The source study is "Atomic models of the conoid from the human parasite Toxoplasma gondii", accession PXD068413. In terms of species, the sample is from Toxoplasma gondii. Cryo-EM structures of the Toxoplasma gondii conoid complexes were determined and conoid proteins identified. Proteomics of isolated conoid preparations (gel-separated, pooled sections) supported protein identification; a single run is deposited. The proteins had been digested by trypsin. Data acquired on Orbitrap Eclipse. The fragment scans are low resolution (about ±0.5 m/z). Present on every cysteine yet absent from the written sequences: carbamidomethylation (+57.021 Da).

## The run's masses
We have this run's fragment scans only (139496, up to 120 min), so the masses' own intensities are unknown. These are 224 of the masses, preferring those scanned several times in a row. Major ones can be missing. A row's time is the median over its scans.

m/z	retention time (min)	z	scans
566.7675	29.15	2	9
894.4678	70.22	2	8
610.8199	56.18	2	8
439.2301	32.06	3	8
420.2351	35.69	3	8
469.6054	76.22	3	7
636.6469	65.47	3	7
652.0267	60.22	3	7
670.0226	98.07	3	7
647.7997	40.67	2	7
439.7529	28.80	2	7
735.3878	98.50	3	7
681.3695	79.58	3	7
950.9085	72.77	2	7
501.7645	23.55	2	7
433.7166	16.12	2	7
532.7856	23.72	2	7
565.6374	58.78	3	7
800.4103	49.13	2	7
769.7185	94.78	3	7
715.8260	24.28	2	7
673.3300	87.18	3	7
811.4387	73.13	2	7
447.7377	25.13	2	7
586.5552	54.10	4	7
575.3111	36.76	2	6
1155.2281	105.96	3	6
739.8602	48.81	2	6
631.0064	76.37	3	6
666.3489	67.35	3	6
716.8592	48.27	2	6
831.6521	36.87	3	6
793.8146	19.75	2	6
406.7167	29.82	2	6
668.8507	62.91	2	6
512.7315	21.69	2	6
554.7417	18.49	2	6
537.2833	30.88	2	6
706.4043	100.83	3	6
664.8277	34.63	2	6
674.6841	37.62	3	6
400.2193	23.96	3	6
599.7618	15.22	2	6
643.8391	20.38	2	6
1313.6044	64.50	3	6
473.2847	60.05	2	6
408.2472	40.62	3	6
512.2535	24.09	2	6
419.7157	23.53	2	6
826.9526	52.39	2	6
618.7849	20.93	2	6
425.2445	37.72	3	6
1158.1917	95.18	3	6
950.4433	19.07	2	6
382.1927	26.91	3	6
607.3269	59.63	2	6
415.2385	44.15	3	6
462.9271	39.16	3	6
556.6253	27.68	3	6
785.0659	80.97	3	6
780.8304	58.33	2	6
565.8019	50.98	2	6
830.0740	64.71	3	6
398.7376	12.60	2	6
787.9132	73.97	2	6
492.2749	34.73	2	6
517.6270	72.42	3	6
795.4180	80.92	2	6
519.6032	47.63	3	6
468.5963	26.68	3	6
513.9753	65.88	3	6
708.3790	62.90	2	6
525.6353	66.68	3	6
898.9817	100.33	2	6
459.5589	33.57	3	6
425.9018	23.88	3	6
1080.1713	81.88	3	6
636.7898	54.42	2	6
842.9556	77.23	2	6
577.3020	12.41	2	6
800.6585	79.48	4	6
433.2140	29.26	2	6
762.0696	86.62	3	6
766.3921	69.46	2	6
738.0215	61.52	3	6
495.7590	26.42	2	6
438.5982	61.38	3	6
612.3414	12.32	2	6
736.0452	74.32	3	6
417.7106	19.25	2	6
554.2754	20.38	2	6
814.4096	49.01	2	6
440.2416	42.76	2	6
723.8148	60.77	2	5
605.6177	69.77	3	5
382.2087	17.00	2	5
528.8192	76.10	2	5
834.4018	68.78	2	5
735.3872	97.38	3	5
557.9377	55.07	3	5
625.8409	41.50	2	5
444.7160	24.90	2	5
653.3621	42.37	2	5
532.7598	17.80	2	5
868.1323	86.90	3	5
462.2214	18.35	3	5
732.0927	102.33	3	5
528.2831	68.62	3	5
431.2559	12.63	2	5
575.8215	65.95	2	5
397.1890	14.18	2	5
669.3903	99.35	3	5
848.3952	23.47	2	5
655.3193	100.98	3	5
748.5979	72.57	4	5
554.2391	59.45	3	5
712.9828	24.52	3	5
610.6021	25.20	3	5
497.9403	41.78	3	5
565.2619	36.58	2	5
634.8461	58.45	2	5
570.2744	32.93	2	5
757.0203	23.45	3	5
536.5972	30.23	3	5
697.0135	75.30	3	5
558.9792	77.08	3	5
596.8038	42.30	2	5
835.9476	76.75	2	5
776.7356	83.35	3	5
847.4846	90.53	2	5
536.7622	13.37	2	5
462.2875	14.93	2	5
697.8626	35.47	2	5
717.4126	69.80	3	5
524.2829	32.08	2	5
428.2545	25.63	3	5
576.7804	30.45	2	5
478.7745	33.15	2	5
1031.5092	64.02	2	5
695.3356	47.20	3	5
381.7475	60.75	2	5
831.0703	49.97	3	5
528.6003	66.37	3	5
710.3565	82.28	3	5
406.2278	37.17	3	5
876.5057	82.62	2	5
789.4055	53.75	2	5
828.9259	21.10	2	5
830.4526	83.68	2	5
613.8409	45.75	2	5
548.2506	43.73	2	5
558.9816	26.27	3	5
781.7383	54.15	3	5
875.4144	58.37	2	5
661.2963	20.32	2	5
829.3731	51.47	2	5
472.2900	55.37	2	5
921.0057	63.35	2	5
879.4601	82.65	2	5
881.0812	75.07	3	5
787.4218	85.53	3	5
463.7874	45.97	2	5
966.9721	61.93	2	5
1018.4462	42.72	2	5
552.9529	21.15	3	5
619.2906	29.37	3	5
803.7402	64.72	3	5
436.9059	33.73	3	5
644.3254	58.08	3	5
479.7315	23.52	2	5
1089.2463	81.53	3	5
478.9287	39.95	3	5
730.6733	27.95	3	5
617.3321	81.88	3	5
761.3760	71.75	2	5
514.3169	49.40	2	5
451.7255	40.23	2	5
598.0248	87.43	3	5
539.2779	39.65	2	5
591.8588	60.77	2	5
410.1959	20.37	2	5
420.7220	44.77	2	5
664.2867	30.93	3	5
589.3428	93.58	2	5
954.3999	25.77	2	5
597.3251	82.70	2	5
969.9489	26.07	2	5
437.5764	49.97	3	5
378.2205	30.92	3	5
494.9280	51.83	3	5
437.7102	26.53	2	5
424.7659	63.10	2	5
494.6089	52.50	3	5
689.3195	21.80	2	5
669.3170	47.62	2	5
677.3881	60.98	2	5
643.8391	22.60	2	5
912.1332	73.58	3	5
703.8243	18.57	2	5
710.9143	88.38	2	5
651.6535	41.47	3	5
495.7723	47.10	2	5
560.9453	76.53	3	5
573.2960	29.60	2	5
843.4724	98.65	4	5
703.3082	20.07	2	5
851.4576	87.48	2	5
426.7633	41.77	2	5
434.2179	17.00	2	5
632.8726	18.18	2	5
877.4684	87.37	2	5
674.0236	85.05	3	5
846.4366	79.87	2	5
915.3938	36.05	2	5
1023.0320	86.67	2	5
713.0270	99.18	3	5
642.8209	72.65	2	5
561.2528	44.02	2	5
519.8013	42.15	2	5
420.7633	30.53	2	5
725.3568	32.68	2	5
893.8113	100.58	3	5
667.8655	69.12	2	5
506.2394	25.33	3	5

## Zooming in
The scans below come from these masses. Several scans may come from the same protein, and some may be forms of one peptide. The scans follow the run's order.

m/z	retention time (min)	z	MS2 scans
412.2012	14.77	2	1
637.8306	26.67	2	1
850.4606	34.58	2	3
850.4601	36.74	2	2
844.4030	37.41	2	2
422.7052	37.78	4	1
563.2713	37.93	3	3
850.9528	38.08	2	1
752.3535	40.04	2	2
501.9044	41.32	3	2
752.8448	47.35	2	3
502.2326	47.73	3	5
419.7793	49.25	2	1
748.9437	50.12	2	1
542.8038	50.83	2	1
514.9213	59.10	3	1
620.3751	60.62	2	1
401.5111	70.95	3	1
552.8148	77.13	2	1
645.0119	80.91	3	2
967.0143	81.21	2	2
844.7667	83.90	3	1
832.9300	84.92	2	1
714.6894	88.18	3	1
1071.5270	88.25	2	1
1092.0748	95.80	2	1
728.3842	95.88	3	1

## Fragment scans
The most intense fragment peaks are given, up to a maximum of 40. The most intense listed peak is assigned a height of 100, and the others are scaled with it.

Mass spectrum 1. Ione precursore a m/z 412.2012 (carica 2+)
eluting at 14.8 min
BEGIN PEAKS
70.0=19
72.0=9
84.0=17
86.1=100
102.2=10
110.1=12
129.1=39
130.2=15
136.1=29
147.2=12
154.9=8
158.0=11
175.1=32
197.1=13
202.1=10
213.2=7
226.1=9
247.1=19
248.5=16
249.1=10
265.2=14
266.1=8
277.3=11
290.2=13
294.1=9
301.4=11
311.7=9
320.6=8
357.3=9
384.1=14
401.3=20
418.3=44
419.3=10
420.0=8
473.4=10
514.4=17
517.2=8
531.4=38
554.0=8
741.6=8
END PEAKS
Fragment ions: nothing assigned
Candidate: unidentified

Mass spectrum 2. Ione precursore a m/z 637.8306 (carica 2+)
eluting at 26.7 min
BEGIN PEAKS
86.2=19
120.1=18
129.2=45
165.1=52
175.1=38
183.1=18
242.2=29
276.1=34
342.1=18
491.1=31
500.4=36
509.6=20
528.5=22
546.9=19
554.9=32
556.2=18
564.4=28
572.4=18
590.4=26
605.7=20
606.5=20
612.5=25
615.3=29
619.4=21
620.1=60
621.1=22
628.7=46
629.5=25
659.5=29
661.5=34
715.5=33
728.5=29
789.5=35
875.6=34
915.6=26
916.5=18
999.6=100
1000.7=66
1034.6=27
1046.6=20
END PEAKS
Fragment ions: 175.1 y1 +R, 491.1 y5, 590.4 y6 +V, 661.5 y7 +A, 789.5 y8 +Q, 999.6 y10 +PL, 500.4 y10^2+, 564.4 y11^2+ +Q, 276.1 b2 +M[Oxidation]Q, 572.4 y6-H2O, 120.1 a1, 628.7 precursor-H2O^2+, 86.2 imm(L/I), 1000.7 y10 M+1
Candidate: M[Oxidation]QPLQAVAASSR
Confidence: highly likely
Protein: Transmembrane protein (TGME49_247770, A0A125YGP7)

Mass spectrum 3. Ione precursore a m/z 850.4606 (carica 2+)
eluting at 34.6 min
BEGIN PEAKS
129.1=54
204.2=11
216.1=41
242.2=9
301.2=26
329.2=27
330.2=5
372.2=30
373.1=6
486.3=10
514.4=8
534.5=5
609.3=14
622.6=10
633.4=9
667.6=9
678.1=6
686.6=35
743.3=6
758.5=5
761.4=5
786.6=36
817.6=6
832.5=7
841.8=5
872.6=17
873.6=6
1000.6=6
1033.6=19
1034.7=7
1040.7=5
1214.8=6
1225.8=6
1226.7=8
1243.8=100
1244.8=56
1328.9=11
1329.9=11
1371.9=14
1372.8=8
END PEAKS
Fragment ions: 204.2 y2 +GK, 372.2 y4 +PA, 486.3 y5 +N, 633.4 y6 +F, 761.4 y7 +Q, 1033.6 y10 +GSQ, 1243.8 y12 +PI, 622.6 y12^2+, 1371.9 y13 +K, 686.6 y13^2+, 216.1 b3 +SGA, 329.2 b4 +I, 667.6 b7 +KPI, 534.5 b11^2+, 1214.8 b12 +F, 1328.9 b13 +N, 129.1 y1-H2O, 872.6 y8-NH3, 1225.8 y12-H2O, 1226.7 y12-NH3, 301.2 a4, 373.1 y4 M+1, 873.6 y8-NH3 M+1, 1034.7 y10 M+1, 1244.8 y12 M+1, 1329.9 b13 M+1, 1372.8 y13 M+1
Candidate: SGAIKPIGSQQFNPAGK
Confidence: almost certain
Protein: Transmembrane protein (TGME49_247770, A0A125YGP7)

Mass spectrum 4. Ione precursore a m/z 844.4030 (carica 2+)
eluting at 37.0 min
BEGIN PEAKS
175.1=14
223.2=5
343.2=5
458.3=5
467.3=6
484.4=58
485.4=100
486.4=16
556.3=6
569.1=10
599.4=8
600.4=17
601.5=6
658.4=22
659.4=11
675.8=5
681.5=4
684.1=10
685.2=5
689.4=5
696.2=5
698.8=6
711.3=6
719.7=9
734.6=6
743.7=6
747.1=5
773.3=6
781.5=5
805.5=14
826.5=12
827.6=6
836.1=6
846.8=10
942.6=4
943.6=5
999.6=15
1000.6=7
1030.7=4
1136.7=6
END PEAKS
Fragment ions: 175.1 y1 +R, 343.2 y3 +PA, 658.4 y6 +PFA, 805.5 y7 +F, 942.6 y8 +H, 999.6 y9 +G, 1136.7 y10 +H, 569.1 y10^2+, 684.1 y12^2+ +TE, 719.7 y13^2+ +A, 689.4 b6, 223.2 a2, 659.4 y6 M+1, 1000.6 y9 M+1
Candidate: SYATEHGHFPFAPAR
Confidence: almost certain
Protein: Transmembrane protein (TGME49_247770, A0A125YGP7)

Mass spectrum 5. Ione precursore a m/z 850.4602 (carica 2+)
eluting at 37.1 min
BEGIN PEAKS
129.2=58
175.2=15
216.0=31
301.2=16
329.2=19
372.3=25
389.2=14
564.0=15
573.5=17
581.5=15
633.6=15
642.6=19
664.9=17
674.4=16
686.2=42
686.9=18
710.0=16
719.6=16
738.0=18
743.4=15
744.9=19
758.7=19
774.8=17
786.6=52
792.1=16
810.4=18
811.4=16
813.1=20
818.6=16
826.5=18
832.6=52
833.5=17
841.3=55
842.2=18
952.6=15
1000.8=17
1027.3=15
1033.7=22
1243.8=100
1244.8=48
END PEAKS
Same precursor as scan 3, but 3 min later. The peaks in common include scan 3's b3, b4, y4, y6, y10, y12 and y13^2+.
Fragment ions: 372.3 y4, 633.6 y6 +FN, 1033.7 y10, 1243.8 y12 +PI, 686.2 y13^2+ +K, 216.0 b3 +SGA, 329.2 b4 +I, 664.9 b13^2+, 129.2 y1-H2O, 301.2 a4, 743.4 y7-H2O or y14^2+, 841.3 precursor-H2O^2+, 1244.8 y12 M+1
Candidate: SGAIKPIGSQQFNPAGK
Confidence: almost certain
Protein: Transmembrane protein (TGME49_247770, A0A125YGP7)

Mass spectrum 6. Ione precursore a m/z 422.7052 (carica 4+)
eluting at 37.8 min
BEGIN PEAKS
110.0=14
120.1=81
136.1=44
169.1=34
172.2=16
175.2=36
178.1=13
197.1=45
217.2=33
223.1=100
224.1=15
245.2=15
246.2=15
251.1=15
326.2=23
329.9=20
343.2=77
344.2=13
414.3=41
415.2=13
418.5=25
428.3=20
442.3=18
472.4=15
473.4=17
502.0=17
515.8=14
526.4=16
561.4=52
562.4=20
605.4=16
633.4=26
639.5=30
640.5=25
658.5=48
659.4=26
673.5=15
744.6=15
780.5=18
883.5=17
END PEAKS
The same neutral mass as scan 4, at another charge. Recurring here: that scan's y1, y3 and y6.
Fragment ions: 175.2 y1 +R, 246.2 y2 +A, 343.2 y3 +P, 172.2 y3^2+, 414.3 y4 +A, 561.4 y5 +F, 658.5 y6 +P, 329.9 y6^2+, 633.4 y11^2+, 251.1 b2 +SY, 883.5 b8, 442.3 b8^2+, 515.8 b9^2+ +F, 673.5 b12^2+ +PFA, 326.2 y3-NH3, 223.1 a2, 418.5 precursor-H2O^4+, 110.0 imm(H), 120.1 imm(F), 136.1 imm(Y), 415.2 y4 M+1, 562.4 y5 M+1, 659.4 y6 M+1
Candidate: SYATEHGHFPFAPAR
Confidence: almost certain
Protein: Transmembrane protein (TGME49_247770, A0A125YGP7)

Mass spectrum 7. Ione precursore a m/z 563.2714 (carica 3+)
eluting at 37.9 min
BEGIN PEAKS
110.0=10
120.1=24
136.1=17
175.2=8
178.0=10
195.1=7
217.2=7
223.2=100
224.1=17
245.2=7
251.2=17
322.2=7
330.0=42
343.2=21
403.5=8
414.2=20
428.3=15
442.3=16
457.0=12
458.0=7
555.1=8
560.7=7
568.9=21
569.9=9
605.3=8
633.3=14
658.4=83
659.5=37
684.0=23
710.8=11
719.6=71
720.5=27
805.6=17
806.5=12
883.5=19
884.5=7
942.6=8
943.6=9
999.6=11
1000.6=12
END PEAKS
Same neutral mass as scan 6, in a different charge state and at about the same time. Recurring here: that scan's b8, b8^2+, y1, y3, y4, y6, y6^2+ and y11^2+.
Fragment ions: 175.2 y1 +R, 343.2 y3 +PA, 414.2 y4 +A, 658.4 y6 +PF, 330.0 y6^2+, 805.6 y7 +F, 403.5 y7^2+, 942.6 y8 +H, 999.6 y9 +G, 568.9 y10^2+ +H, 633.3 y11^2+ +E, 684.0 y12^2+ +T, 719.6 y13^2+ +A, 251.2 b2 +SY, 322.2 b3 +A, 883.5 b8, 442.3 b8^2+, 223.2 a2, 110.0 imm(H), 120.1 imm(F), 136.1 imm(Y), 659.5 y6 M+1, 884.5 b8 M+1
Candidate: SYATEHGHFPFAPAR
Confidence: almost certain
Protein: Transmembrane protein (TGME49_247770, A0A125YGP7)

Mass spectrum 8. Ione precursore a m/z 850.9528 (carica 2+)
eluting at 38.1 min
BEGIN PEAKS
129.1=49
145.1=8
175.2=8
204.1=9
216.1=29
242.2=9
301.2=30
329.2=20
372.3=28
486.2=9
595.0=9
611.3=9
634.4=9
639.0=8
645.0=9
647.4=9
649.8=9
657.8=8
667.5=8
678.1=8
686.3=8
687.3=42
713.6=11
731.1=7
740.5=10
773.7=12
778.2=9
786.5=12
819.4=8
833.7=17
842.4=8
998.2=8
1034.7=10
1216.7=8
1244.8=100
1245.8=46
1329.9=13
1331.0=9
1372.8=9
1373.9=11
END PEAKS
Fragment ions: 204.1 y2 +GK, 372.3 y4 +PA, 634.4 y6 +FN[Deamidated], 1034.7 y10, 1244.8 y12 +PI, 1372.8 y13 +K, 687.3 y13^2+, 145.1 b2 +SG, 216.1 b3 +A, 329.2 b4 +I, 667.5 b7 +KPI, 1329.9 b13, 129.1 y1-H2O, 678.1 y13-H2O^2+, 301.2 a4, 1245.8 y12 M+1, 1331.0 b13 M+1
Candidate: SGAIKPIGSQQFN[Deamidated]PAGK
Confidence: about even
Not ruled out: SGAIKPIGSQ[Deamidated]QFNPAGK - less likely; SGAIKPIGSQQ[Deamidated]FNPAGK - less likely
The fragments leave the site open.
Protein: Transmembrane protein (TGME49_247770, A0A125YGP7)

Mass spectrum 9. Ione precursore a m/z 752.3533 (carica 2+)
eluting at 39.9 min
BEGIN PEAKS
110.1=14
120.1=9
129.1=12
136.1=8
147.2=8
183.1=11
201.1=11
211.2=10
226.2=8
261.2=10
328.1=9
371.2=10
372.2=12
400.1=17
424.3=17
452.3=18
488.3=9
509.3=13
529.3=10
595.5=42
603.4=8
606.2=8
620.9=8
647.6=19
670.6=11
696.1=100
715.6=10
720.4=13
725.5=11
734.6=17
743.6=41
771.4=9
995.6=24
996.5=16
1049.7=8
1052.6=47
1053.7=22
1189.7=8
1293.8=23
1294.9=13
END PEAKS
Fragment ions: 995.6 y8, 1052.6 y9 +G, 1189.7 y10 +H, 595.5 y10^2+, 452.3 b5, 509.3 b6 +G, 606.2 b7 +P, 226.2 y3-H2O^2+, 424.3 a5, 743.6 precursor-H2O^2+, 110.1 imm(H), 120.1 imm(F), 996.5 y8 M+1, 1053.7 y9 M+1
Candidate: GSGLHGPENGEFFR
Confidence: highly likely
Protein: Transmembrane protein (TGME49_247770, A0A125YGP7)

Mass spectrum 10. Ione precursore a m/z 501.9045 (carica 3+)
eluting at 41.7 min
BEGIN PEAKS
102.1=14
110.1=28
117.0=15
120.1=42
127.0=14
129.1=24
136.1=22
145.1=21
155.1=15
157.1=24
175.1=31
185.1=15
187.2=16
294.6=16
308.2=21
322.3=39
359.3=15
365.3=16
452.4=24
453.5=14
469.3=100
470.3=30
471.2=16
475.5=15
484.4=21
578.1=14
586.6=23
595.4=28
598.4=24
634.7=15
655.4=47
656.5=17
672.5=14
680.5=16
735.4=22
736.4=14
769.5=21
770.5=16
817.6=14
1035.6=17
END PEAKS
Fragment ions: 175.1 y1 +R, 322.3 y2 +F, 469.3 y3 +F, 598.4 y4 +E, 655.4 y5 +G, 769.5 y6 +N, 595.4 y10^2+, 680.5 y12^2+ +GL, 145.1 b2 +GS, 452.4 b5 +GLH, 735.4 b8 +GPE, 1035.6 b11 +NGE, 157.1 y1-H2O, 586.6 y10-H2O^2+, 359.3 b8-H2O^2+, 110.1 imm(H), 120.1 imm(F), 470.3 y3 M+1, 656.5 y5 M+1
Candidate: GSGLHGPENGEFFR
Confidence: almost certain
Protein: Transmembrane protein (TGME49_247770, A0A125YGP7)

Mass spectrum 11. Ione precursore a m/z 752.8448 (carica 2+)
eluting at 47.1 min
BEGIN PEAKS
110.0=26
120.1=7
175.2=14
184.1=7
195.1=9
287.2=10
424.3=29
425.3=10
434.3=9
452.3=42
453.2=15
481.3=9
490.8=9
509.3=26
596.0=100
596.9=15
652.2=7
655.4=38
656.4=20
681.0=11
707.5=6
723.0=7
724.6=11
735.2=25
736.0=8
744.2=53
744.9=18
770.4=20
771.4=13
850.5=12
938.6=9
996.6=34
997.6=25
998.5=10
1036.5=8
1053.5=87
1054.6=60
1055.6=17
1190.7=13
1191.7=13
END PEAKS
Against scan 9, this peptide measures about 0.98 Da heavier. Shared peaks include scan 9's b5, b6 and y10^2+.
Fragment ions: 175.2 y1 +R, 655.4 y5, 770.4 y6 +N[Deamidated], 996.6 y8 +PE, 1053.5 y9 +G, 1190.7 y10 +H, 596.0 y10^2+, 652.2 y11^2+ +L, 681.0 y12^2+ +G, 724.6 y13^2+ +S, 452.3 b5, 509.3 b6 +G, 850.5 b9 +PEN[Deamidated], 184.1 b3-H2O, 434.3 b5-H2O, 287.2 a4, 424.3 a5, 481.3 a6, 707.5 a8, 744.2 precursor-H2O^2+, 110.0 imm(H), 120.1 imm(F), 453.2 b5 M+1, 656.4 y5 M+1, 771.4 y6 M+1, 997.6 y8 M+1, 1054.6 y9 M+1
Candidate: GSGLHGPEN[Deamidated]GEFFR
Confidence: highly likely
Protein: Transmembrane protein (TGME49_247770, A0A125YGP7)

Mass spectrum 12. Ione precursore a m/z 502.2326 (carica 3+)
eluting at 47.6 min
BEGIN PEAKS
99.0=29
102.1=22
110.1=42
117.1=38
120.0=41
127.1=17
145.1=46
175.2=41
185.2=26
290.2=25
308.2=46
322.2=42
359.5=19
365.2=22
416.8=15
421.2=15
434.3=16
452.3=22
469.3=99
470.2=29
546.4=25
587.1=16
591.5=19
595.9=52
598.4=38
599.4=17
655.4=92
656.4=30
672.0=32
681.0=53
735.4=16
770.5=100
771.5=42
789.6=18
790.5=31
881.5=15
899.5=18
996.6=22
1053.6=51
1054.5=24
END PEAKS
Same neutral mass as scan 11, at another charge and at about the same time. The peaks in common include that scan's b5, y1, y5, y6, y8, y9, y10^2+ and y12^2+.
Fragment ions: 175.2 y1 +R, 322.2 y2 +F, 469.3 y3 +F, 598.4 y4 +E, 655.4 y5 +G, 770.5 y6 +N[Deamidated], 899.5 y7 +E, 996.6 y8 +P, 1053.6 y9 +G, 595.9 y10^2+ +H, 681.0 y12^2+ +GL, 145.1 b2 +GS, 452.3 b5 +GLH, 735.4 b8 +GPE, 127.1 b2-H2O, 434.3 b5-H2O, 359.5 b8-H2O^2+, 416.8 b9-H2O^2+, 117.1 a2, 110.1 imm(H), 120.0 imm(F), 470.2 y3 M+1, 599.4 y4 M+1, 656.4 y5 M+1, 771.5 y6 M+1, 1054.5 y9 M+1
Candidate: GSGLHGPEN[Deamidated]GEFFR
Confidence: almost certain
Protein: Transmembrane protein (TGME49_247770, A0A125YGP7)

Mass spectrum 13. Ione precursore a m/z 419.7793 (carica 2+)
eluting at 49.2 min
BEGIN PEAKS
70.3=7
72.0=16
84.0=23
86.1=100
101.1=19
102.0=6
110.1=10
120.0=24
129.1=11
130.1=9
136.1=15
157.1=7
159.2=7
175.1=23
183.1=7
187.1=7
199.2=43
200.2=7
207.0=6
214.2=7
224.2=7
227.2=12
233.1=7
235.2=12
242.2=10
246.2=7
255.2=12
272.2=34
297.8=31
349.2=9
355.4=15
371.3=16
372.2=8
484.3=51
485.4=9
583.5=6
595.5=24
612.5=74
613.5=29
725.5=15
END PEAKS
Fragment ions: 175.1 y1 +R, 272.2 y2 +P, 371.3 y3 +V, 484.3 y4 +L, 612.5 y5 +Q, 725.5 y6 +L, 227.2 b2 +LL, 157.1 y1-H2O, 255.2 y2-NH3, 595.5 y5-NH3, 199.2 a2, 72.0 imm(V), 485.4 y4 M+1, 613.5 y5 M+1
Candidate: LLQLVPR
Confidence: almost certain
Protein: Uncharacterized protein (TGME49_235990, S8GE29)

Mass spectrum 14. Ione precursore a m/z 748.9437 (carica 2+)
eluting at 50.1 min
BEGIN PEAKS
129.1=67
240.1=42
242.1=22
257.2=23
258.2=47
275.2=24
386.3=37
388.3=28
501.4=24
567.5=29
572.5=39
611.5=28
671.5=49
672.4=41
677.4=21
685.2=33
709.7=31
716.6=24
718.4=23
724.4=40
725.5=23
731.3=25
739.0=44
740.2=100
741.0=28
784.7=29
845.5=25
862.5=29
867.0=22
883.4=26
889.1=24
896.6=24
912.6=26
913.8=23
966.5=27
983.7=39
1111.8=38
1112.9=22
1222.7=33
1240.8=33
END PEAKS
Fragment ions: 275.2 y2 +QK, 388.3 y3 +L, 501.4 y4 +L, 572.5 y5 +A, 671.5 y6 +V, 784.7 y7 +L, 912.6 y8 +Q, 983.7 y9 +A, 1111.8 y10 +Q, 258.2 b2 +EK, 386.3 b3 +Q, 1222.7 b11, 129.1 y1-H2O, 257.2 y2-H2O, 240.1 b2-H2O, 567.5 b5-H2O, 740.2 precursor-H2O^2+, 1112.9 y10 M+1
Candidate: EKQQAQLVALLQK
Confidence: almost certain
Protein: Protein SEY1 homolog (TGME49_314970, S8G2I6)

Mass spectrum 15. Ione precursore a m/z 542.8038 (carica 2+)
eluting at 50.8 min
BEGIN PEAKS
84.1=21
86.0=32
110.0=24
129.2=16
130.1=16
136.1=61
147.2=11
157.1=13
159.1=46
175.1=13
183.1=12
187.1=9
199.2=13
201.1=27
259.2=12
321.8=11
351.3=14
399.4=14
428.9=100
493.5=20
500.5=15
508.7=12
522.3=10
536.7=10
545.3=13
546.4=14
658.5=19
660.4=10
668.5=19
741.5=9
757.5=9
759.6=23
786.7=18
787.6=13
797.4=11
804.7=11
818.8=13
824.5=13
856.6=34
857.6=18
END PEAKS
Fragment ions: 175.1 y1 +R, 545.3 y4 +EQL, 658.5 y5 +I, 759.6 y6 +T, 856.6 y7 +P, 428.9 y7^2+, 797.4 b7, 157.1 y1-H2O, 741.5 y6-H2O, 522.3 b5-H2O, 201.1 a2, 86.0 imm(L/I), 857.6 y7 M+1
Candidate: EVPTIEQLR
Confidence: almost certain
Protein: Transmembrane protein (TGME49_247770, A0A125YGP7)

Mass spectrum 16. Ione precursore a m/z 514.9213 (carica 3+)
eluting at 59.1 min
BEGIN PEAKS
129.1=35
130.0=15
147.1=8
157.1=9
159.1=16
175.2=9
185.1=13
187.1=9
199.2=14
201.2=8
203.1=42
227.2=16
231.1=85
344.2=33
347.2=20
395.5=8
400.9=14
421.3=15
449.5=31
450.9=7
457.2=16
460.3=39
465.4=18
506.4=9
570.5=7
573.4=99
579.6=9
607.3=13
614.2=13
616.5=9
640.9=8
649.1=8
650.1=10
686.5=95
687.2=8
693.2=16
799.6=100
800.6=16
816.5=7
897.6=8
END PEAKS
Fragment ions: nothing assigned
Candidate: not identified

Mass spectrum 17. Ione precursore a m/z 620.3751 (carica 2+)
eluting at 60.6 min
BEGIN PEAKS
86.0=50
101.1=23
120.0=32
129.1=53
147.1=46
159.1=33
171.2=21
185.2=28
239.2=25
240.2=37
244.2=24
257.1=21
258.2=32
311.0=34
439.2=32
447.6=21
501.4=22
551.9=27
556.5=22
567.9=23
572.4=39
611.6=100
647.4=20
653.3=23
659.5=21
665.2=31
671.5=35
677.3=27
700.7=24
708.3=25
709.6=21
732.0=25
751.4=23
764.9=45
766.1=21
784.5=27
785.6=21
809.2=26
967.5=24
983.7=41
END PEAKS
Against scan 14, the neutral mass is about 257.14 Da lighter. Recurring here: scan 14's y4, y5, y6, y7 and y9.
Fragment ions: 147.1 y1 +K, 501.4 y4 +LLQ, 572.4 y5 +A, 671.5 y6 +V, 784.5 y7 +L, 983.7 y9 +AQ, 556.5 y10^2+ +Q, 257.1 b2 +QQ, 129.1 y1-H2O, 258.2 y2-NH3, 239.2 b2-H2O, 240.2 b2-NH3, 439.2 b4-NH3, 101.1 a1, 611.6 precursor-H2O^2+, 86.0 imm(L/I)
Candidate: QQAQLVALLQK
Confidence: almost certain
Protein: Protein SEY1 homolog (TGME49_314970, S8G2I6)

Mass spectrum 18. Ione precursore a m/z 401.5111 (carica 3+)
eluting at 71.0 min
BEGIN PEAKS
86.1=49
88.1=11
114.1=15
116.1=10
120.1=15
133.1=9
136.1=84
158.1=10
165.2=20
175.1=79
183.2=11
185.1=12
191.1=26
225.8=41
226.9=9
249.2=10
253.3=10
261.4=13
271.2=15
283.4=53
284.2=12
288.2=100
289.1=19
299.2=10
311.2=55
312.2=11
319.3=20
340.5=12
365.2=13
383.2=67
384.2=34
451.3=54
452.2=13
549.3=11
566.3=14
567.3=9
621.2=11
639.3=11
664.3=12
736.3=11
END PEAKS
Fragment ions: nothing assigned
Candidate: none found

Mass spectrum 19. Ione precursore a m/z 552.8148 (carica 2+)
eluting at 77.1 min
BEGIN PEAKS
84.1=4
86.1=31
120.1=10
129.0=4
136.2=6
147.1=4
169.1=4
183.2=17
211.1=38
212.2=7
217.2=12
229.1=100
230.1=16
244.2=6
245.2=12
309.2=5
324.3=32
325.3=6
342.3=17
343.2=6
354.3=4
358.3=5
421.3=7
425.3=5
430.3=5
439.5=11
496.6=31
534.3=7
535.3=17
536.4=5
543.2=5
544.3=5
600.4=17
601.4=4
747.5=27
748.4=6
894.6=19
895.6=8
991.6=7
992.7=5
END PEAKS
Fragment ions: 430.3 y4, 543.2 y5 +L, 600.4 y6 +G, 747.5 y7 +F, 894.6 y8 +F, 991.6 y9 +P, 496.6 y9^2+, 211.1 b2 +IP, 358.3 b3 +F, 183.2 a2, 534.3 a5, 120.1 imm(F), 601.4 y6 M+1, 748.4 y7 M+1, 895.6 y8 M+1, 992.7 y9 M+1
Candidate: IPFFGLSAPR
Confidence: almost certain
Protein: Transmembrane protein (TGME49_247770, A0A125YGP7)

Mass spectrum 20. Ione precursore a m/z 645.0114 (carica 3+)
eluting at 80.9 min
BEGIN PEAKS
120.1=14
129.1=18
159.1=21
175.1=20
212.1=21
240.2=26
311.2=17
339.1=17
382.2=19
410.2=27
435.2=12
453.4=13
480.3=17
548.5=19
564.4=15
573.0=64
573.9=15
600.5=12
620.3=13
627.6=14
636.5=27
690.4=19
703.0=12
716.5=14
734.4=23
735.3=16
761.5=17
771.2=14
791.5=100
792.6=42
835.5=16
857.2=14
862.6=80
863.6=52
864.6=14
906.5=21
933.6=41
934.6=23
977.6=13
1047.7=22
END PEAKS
Fragment ions: 175.1 y1 +R, 620.3 y5, 734.4 y6 +N, 835.5 y7 +T, 906.5 y8 +A, 977.6 y9 +A, 159.1 b2 +AS, 600.5 b14^2+, 716.5 y6-H2O, 240.2 b3-H2O
Candidate: ASVLSSLGAAVAATNAM[Oxidation]VQR
Confidence: highly likely
Protein: Protein SEY1 homolog (TGME49_314970, S8G2I6)

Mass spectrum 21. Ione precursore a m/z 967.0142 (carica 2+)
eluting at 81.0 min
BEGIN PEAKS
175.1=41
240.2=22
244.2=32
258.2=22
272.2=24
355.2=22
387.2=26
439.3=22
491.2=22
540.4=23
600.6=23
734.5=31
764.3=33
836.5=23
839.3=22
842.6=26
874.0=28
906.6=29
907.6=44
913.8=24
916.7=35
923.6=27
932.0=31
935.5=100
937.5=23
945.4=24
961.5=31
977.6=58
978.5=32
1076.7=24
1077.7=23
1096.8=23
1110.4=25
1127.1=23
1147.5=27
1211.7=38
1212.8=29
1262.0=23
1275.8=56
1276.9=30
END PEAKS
The same neutral mass as scan 20, in a different charge state and at about the same time. Shared peaks include that scan's y1, y6, y8 and y9.
Fragment ions: 175.1 y1 +R, 734.5 y6, 906.6 y8 +AT, 977.6 y9 +A, 1076.7 y10 +V, 1275.8 y13 +GAA, 932.0 y19^2+, 258.2 b3 +ASV, 240.2 b3-H2O, 978.5 y9 M+1, 1276.9 y13 M+1
Candidate: ASVLSSLGAAVAATNAM[Oxidation]VQR
Confidence: highly likely
Protein: Protein SEY1 homolog (TGME49_314970, S8G2I6)

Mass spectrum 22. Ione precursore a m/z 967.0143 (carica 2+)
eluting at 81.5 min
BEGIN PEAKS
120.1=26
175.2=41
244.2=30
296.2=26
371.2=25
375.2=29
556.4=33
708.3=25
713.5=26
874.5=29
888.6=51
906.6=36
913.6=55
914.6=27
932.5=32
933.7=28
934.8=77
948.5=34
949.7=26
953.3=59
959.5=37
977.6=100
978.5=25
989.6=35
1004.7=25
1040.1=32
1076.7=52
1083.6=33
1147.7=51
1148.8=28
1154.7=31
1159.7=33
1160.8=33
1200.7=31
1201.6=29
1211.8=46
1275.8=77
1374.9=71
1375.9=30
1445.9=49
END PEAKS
Same precursor as scan 21 and at about the same time. Recurring here: scan 21's y1, y8, y9, y10 and y13.
Fragment ions: 175.2 y1 +R, 906.6 y8, 977.6 y9 +A, 1076.7 y10 +V, 1147.7 y11 +A, 1275.8 y13 +GA, 371.2 b4, 978.5 y9 M+1, 1148.8 y11 M+1
Candidate: ASVLSSLGAAVAATNAM[Oxidation]VQR
Confidence: highly likely
Protein: Protein SEY1 homolog (TGME49_314970, S8G2I6)

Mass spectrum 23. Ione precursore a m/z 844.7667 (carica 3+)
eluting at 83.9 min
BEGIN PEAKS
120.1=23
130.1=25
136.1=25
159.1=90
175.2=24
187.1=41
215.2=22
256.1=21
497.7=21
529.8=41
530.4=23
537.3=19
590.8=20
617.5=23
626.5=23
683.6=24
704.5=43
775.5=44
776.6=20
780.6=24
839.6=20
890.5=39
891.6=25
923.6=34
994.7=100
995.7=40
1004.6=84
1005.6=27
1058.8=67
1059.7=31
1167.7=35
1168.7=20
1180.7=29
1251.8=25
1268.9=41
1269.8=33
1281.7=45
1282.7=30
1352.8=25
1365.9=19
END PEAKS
Fragment ions: 175.2 y1 +R, 530.4 y4 +ELL, 617.5 y5 +S, 704.5 y6 +S, 775.5 y7 +A, 890.5 y8 +D, 1004.6 y9 +N, 1167.7 y10 +Y, 1281.7 y11 +N, 1352.8 y12 +A, 215.2 b2 +TL, 923.6 b9, 994.7 b10 +A, 1180.7 b11 +W, 590.8 b11^2+, 1251.8 b12 +A, 626.5 b12^2+, 1365.9 b13 +N, 683.6 b13^2+, 187.1 a2, 780.6 a8, 136.1 imm(Y), 159.1 imm(W), 776.6 y7 M+1, 891.6 y8 M+1, 995.7 b10 M+1, 1005.6 y9 M+1, 1168.7 y10 M+1, 1282.7 y11 M+1
Candidate: TLAGRPVLDAWANYNDASSELLR
Confidence: almost certain
Protein: Protein SEY1 homolog (TGME49_314970, S8G2I6)

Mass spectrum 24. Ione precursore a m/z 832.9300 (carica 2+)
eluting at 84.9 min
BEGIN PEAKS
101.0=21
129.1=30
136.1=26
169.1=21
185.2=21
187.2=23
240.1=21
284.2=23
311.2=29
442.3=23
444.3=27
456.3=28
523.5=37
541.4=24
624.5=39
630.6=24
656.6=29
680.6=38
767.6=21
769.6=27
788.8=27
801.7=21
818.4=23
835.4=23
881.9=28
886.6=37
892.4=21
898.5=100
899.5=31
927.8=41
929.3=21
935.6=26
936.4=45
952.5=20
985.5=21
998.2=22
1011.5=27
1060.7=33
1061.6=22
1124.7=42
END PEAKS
Fragment ions: 898.5 y7, 1011.5 y8 +L, 1124.7 y9 +L, 442.3 b4, 541.4 b5 +V, 767.6 b7 +LL, 240.1 b2-H2O, 311.2 b3-H2O, 523.5 b5-H2O, 899.5 y7 M+1
Candidate: EQALVLLPTFACM[Oxidation]R
Confidence: highly likely
Protein: Protein SEY1 homolog (TGME49_314970, S8G2I6)

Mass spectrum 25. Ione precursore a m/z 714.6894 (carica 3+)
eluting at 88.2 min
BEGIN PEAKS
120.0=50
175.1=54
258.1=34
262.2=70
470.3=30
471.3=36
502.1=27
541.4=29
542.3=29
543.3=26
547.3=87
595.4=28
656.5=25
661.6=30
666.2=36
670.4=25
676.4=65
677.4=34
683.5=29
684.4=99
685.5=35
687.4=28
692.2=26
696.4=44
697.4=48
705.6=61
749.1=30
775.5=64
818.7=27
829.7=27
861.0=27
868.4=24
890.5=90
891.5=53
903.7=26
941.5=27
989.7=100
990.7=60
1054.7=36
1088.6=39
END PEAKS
Fragment ions: 175.1 y1 +R, 262.2 y2 +S, 547.3 y5 +GID, 676.4 y6 +E, 775.5 y7 +V, 890.5 y8 +D, 989.7 y9 +V, 1088.6 y10 +V, 542.3 b7, 941.5 b11, 1054.7 b12 +L, 595.4 b8-H2O, 258.1 a3, 471.3 b6 or b11^2+, 684.4 b9 or b15^2+, 677.4 y6 M+1, 891.5 y8 M+1, 990.7 y9 M+1
Candidate: DGLGAGAAAPCLVVDVEGIDSR
Confidence: almost certain
Protein: Protein SEY1 homolog (TGME49_314970, S8G2I6)

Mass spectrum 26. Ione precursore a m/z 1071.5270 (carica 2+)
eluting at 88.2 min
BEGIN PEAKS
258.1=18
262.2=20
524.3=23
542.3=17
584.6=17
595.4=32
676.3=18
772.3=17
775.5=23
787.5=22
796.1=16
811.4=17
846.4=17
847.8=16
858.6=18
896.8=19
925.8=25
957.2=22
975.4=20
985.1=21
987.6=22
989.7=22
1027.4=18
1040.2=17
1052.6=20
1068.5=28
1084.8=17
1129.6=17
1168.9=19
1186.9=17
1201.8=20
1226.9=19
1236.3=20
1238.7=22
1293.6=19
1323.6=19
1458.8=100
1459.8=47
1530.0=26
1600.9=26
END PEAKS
Same neutral mass as scan 25, at another charge and at about the same time. The peaks in common include that scan's b7, y2, y6, y7 and y9.
Fragment ions: 262.2 y2 +SR, 676.3 y6, 775.5 y7 +V, 989.7 y9 +VD, 1201.8 y11 +LV, 1458.8 y13 +PC, 1530.0 y14 +A, 1600.9 y15 +A, 542.3 b7, 524.3 b7-H2O, 595.4 b8-H2O, 1459.8 y13 M+1
Candidate: DGLGAGAAAPCLVVDVEGIDSR
Confidence: highly likely
Protein: Protein SEY1 homolog (TGME49_314970, S8G2I6)

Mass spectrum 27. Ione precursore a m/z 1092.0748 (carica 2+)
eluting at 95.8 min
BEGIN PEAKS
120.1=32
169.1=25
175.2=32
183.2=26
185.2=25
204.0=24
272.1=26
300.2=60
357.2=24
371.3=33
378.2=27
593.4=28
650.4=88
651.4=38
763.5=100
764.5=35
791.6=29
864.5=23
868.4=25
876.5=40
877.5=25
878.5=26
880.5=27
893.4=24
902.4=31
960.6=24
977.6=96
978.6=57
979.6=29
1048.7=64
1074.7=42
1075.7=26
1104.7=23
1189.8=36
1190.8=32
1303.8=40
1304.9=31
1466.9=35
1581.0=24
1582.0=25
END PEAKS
Fragment ions: 204.0 y2 +GK, 378.2 y4 +SS, 593.4 y6 +SQ, 650.4 y7 +G, 763.5 y8 +L, 876.5 y9 +I, 977.6 y10 +T, 1189.8 y12 +VI, 1303.8 y13 +N, 1466.9 y14 +Y, 1581.0 y15 +N, 864.5 y16^2+ +F, 893.4 y17^2+ +G, 185.2 b2 +LA, 300.2 b3 +D, 880.5 b8, 960.6 y10-NH3, 272.1 a3, 371.3 a4, 120.1 imm(F), 651.4 y7 M+1, 764.5 y8 M+1, 877.5 y9 M+1, 978.6 y10 M+1, 1190.8 y12 M+1, 1304.9 y13 M+1, 1582.0 y15 M+1
Candidate: LADVGFNYNVITILGSQSSGK
Confidence: almost certain
Protein: Protein SEY1 homolog (TGME49_314970, S8G2I6)

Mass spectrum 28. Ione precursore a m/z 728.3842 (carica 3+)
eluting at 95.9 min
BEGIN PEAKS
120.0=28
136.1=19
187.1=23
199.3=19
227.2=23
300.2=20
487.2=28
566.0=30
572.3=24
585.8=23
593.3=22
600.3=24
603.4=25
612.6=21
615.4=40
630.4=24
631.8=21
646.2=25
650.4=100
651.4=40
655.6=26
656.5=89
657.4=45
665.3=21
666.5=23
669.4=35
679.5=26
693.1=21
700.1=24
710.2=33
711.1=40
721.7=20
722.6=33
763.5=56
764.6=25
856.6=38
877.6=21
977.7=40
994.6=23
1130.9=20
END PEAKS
The same neutral mass as scan 27, in a different charge state and at about the same time. Recurring here: scan 27's b3, y6, y7, y8 and y10.
Fragment ions: 593.3 y6, 650.4 y7 +G, 763.5 y8 +L, 977.7 y10 +TI, 300.2 b3 +LAD, 603.4 b6 +VGF, 994.6 b9 +NYN, 711.1 b13^2+, 187.1 y2-NH3, 722.6 precursor-H2O^3+, 120.0 imm(F), 136.1 imm(Y), 651.4 y7 M+1, 764.6 y8 M+1
Candidate: LADVGFNYNVITILGSQSSGK
Confidence: highly likely
Protein: Protein SEY1 homolog (TGME49_314970, S8G2I6)

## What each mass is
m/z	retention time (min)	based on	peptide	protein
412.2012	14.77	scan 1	unknown	-
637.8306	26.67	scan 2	M[Oxidation]QPLQAVAASSR	Transmembrane protein (A0A125YGP7)
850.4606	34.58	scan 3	SGAIKPIGSQQFNPAGK	Transmembrane protein (A0A125YGP7)
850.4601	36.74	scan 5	SGAIKPIGSQQFNPAGK	Transmembrane protein (A0A125YGP7)
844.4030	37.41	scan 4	SYATEHGHFPFAPAR	Transmembrane protein (A0A125YGP7)
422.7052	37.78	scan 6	SYATEHGHFPFAPAR	Transmembrane protein (A0A125YGP7)
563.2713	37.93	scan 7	SYATEHGHFPFAPAR	Transmembrane protein (A0A125YGP7)
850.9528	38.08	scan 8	SGAIKPIGSQQFN[Deamidated]PAGK (site uncertain)	Transmembrane protein (A0A125YGP7)
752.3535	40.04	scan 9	GSGLHGPENGEFFR	Transmembrane protein (A0A125YGP7)
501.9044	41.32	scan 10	GSGLHGPENGEFFR	Transmembrane protein (A0A125YGP7)
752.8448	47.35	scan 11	GSGLHGPEN[Deamidated]GEFFR	Transmembrane protein (A0A125YGP7)
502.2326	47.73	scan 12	GSGLHGPEN[Deamidated]GEFFR	Transmembrane protein (A0A125YGP7)
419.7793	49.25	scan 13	LLQLVPR	Uncharacterized protein (S8GE29)
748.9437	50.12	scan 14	EKQQAQLVALLQK	Protein SEY1 homolog (S8G2I6)
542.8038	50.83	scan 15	EVPTIEQLR	Transmembrane protein (A0A125YGP7)
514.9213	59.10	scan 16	unknown	-
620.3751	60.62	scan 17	QQAQLVALLQK	Protein SEY1 homolog (S8G2I6)
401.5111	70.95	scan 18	unknown	-
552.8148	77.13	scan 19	IPFFGLSAPR	Transmembrane protein (A0A125YGP7)
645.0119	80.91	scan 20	ASVLSSLGAAVAATNAM[Oxidation]VQR	Protein SEY1 homolog (S8G2I6)
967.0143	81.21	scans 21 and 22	ASVLSSLGAAVAATNAM[Oxidation]VQR	Protein SEY1 homolog (S8G2I6)
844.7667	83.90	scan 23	TLAGRPVLDAWANYNDASSELLR	Protein SEY1 homolog (S8G2I6)
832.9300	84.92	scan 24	EQALVLLPTFACM[Oxidation]R	Protein SEY1 homolog (S8G2I6)
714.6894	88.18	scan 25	DGLGAGAAAPCLVVDVEGIDSR	Protein SEY1 homolog (S8G2I6)
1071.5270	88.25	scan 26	DGLGAGAAAPCLVVDVEGIDSR	Protein SEY1 homolog (S8G2I6)
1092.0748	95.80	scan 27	LADVGFNYNVITILGSQSSGK	Protein SEY1 homolog (S8G2I6)
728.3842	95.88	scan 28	LADVGFNYNVITILGSQSSGK	Protein SEY1 homolog (S8G2I6)

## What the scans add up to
- Scans 2, 3, 4, 5, 6, 7, 8, 9, 10, 11, 12, 15 and 19: 6 peptides of Transmembrane protein (TGME49_247770, A0A125YGP7). These scans cover residues 1-12, 16-25, 53-69, 73-86, 101-109 and 138-152 of its 167 residues.
- Scans 14, 17, 20, 21, 22, 23, 24, 25, 26, 27 and 28: 7 peptides of Protein SEY1 homolog (TGME49_314970, S8G2I6). These scans cover residues 46-66, 99-120, 316-335, 422-444, 491-503 and 638-651 of its 893 residues.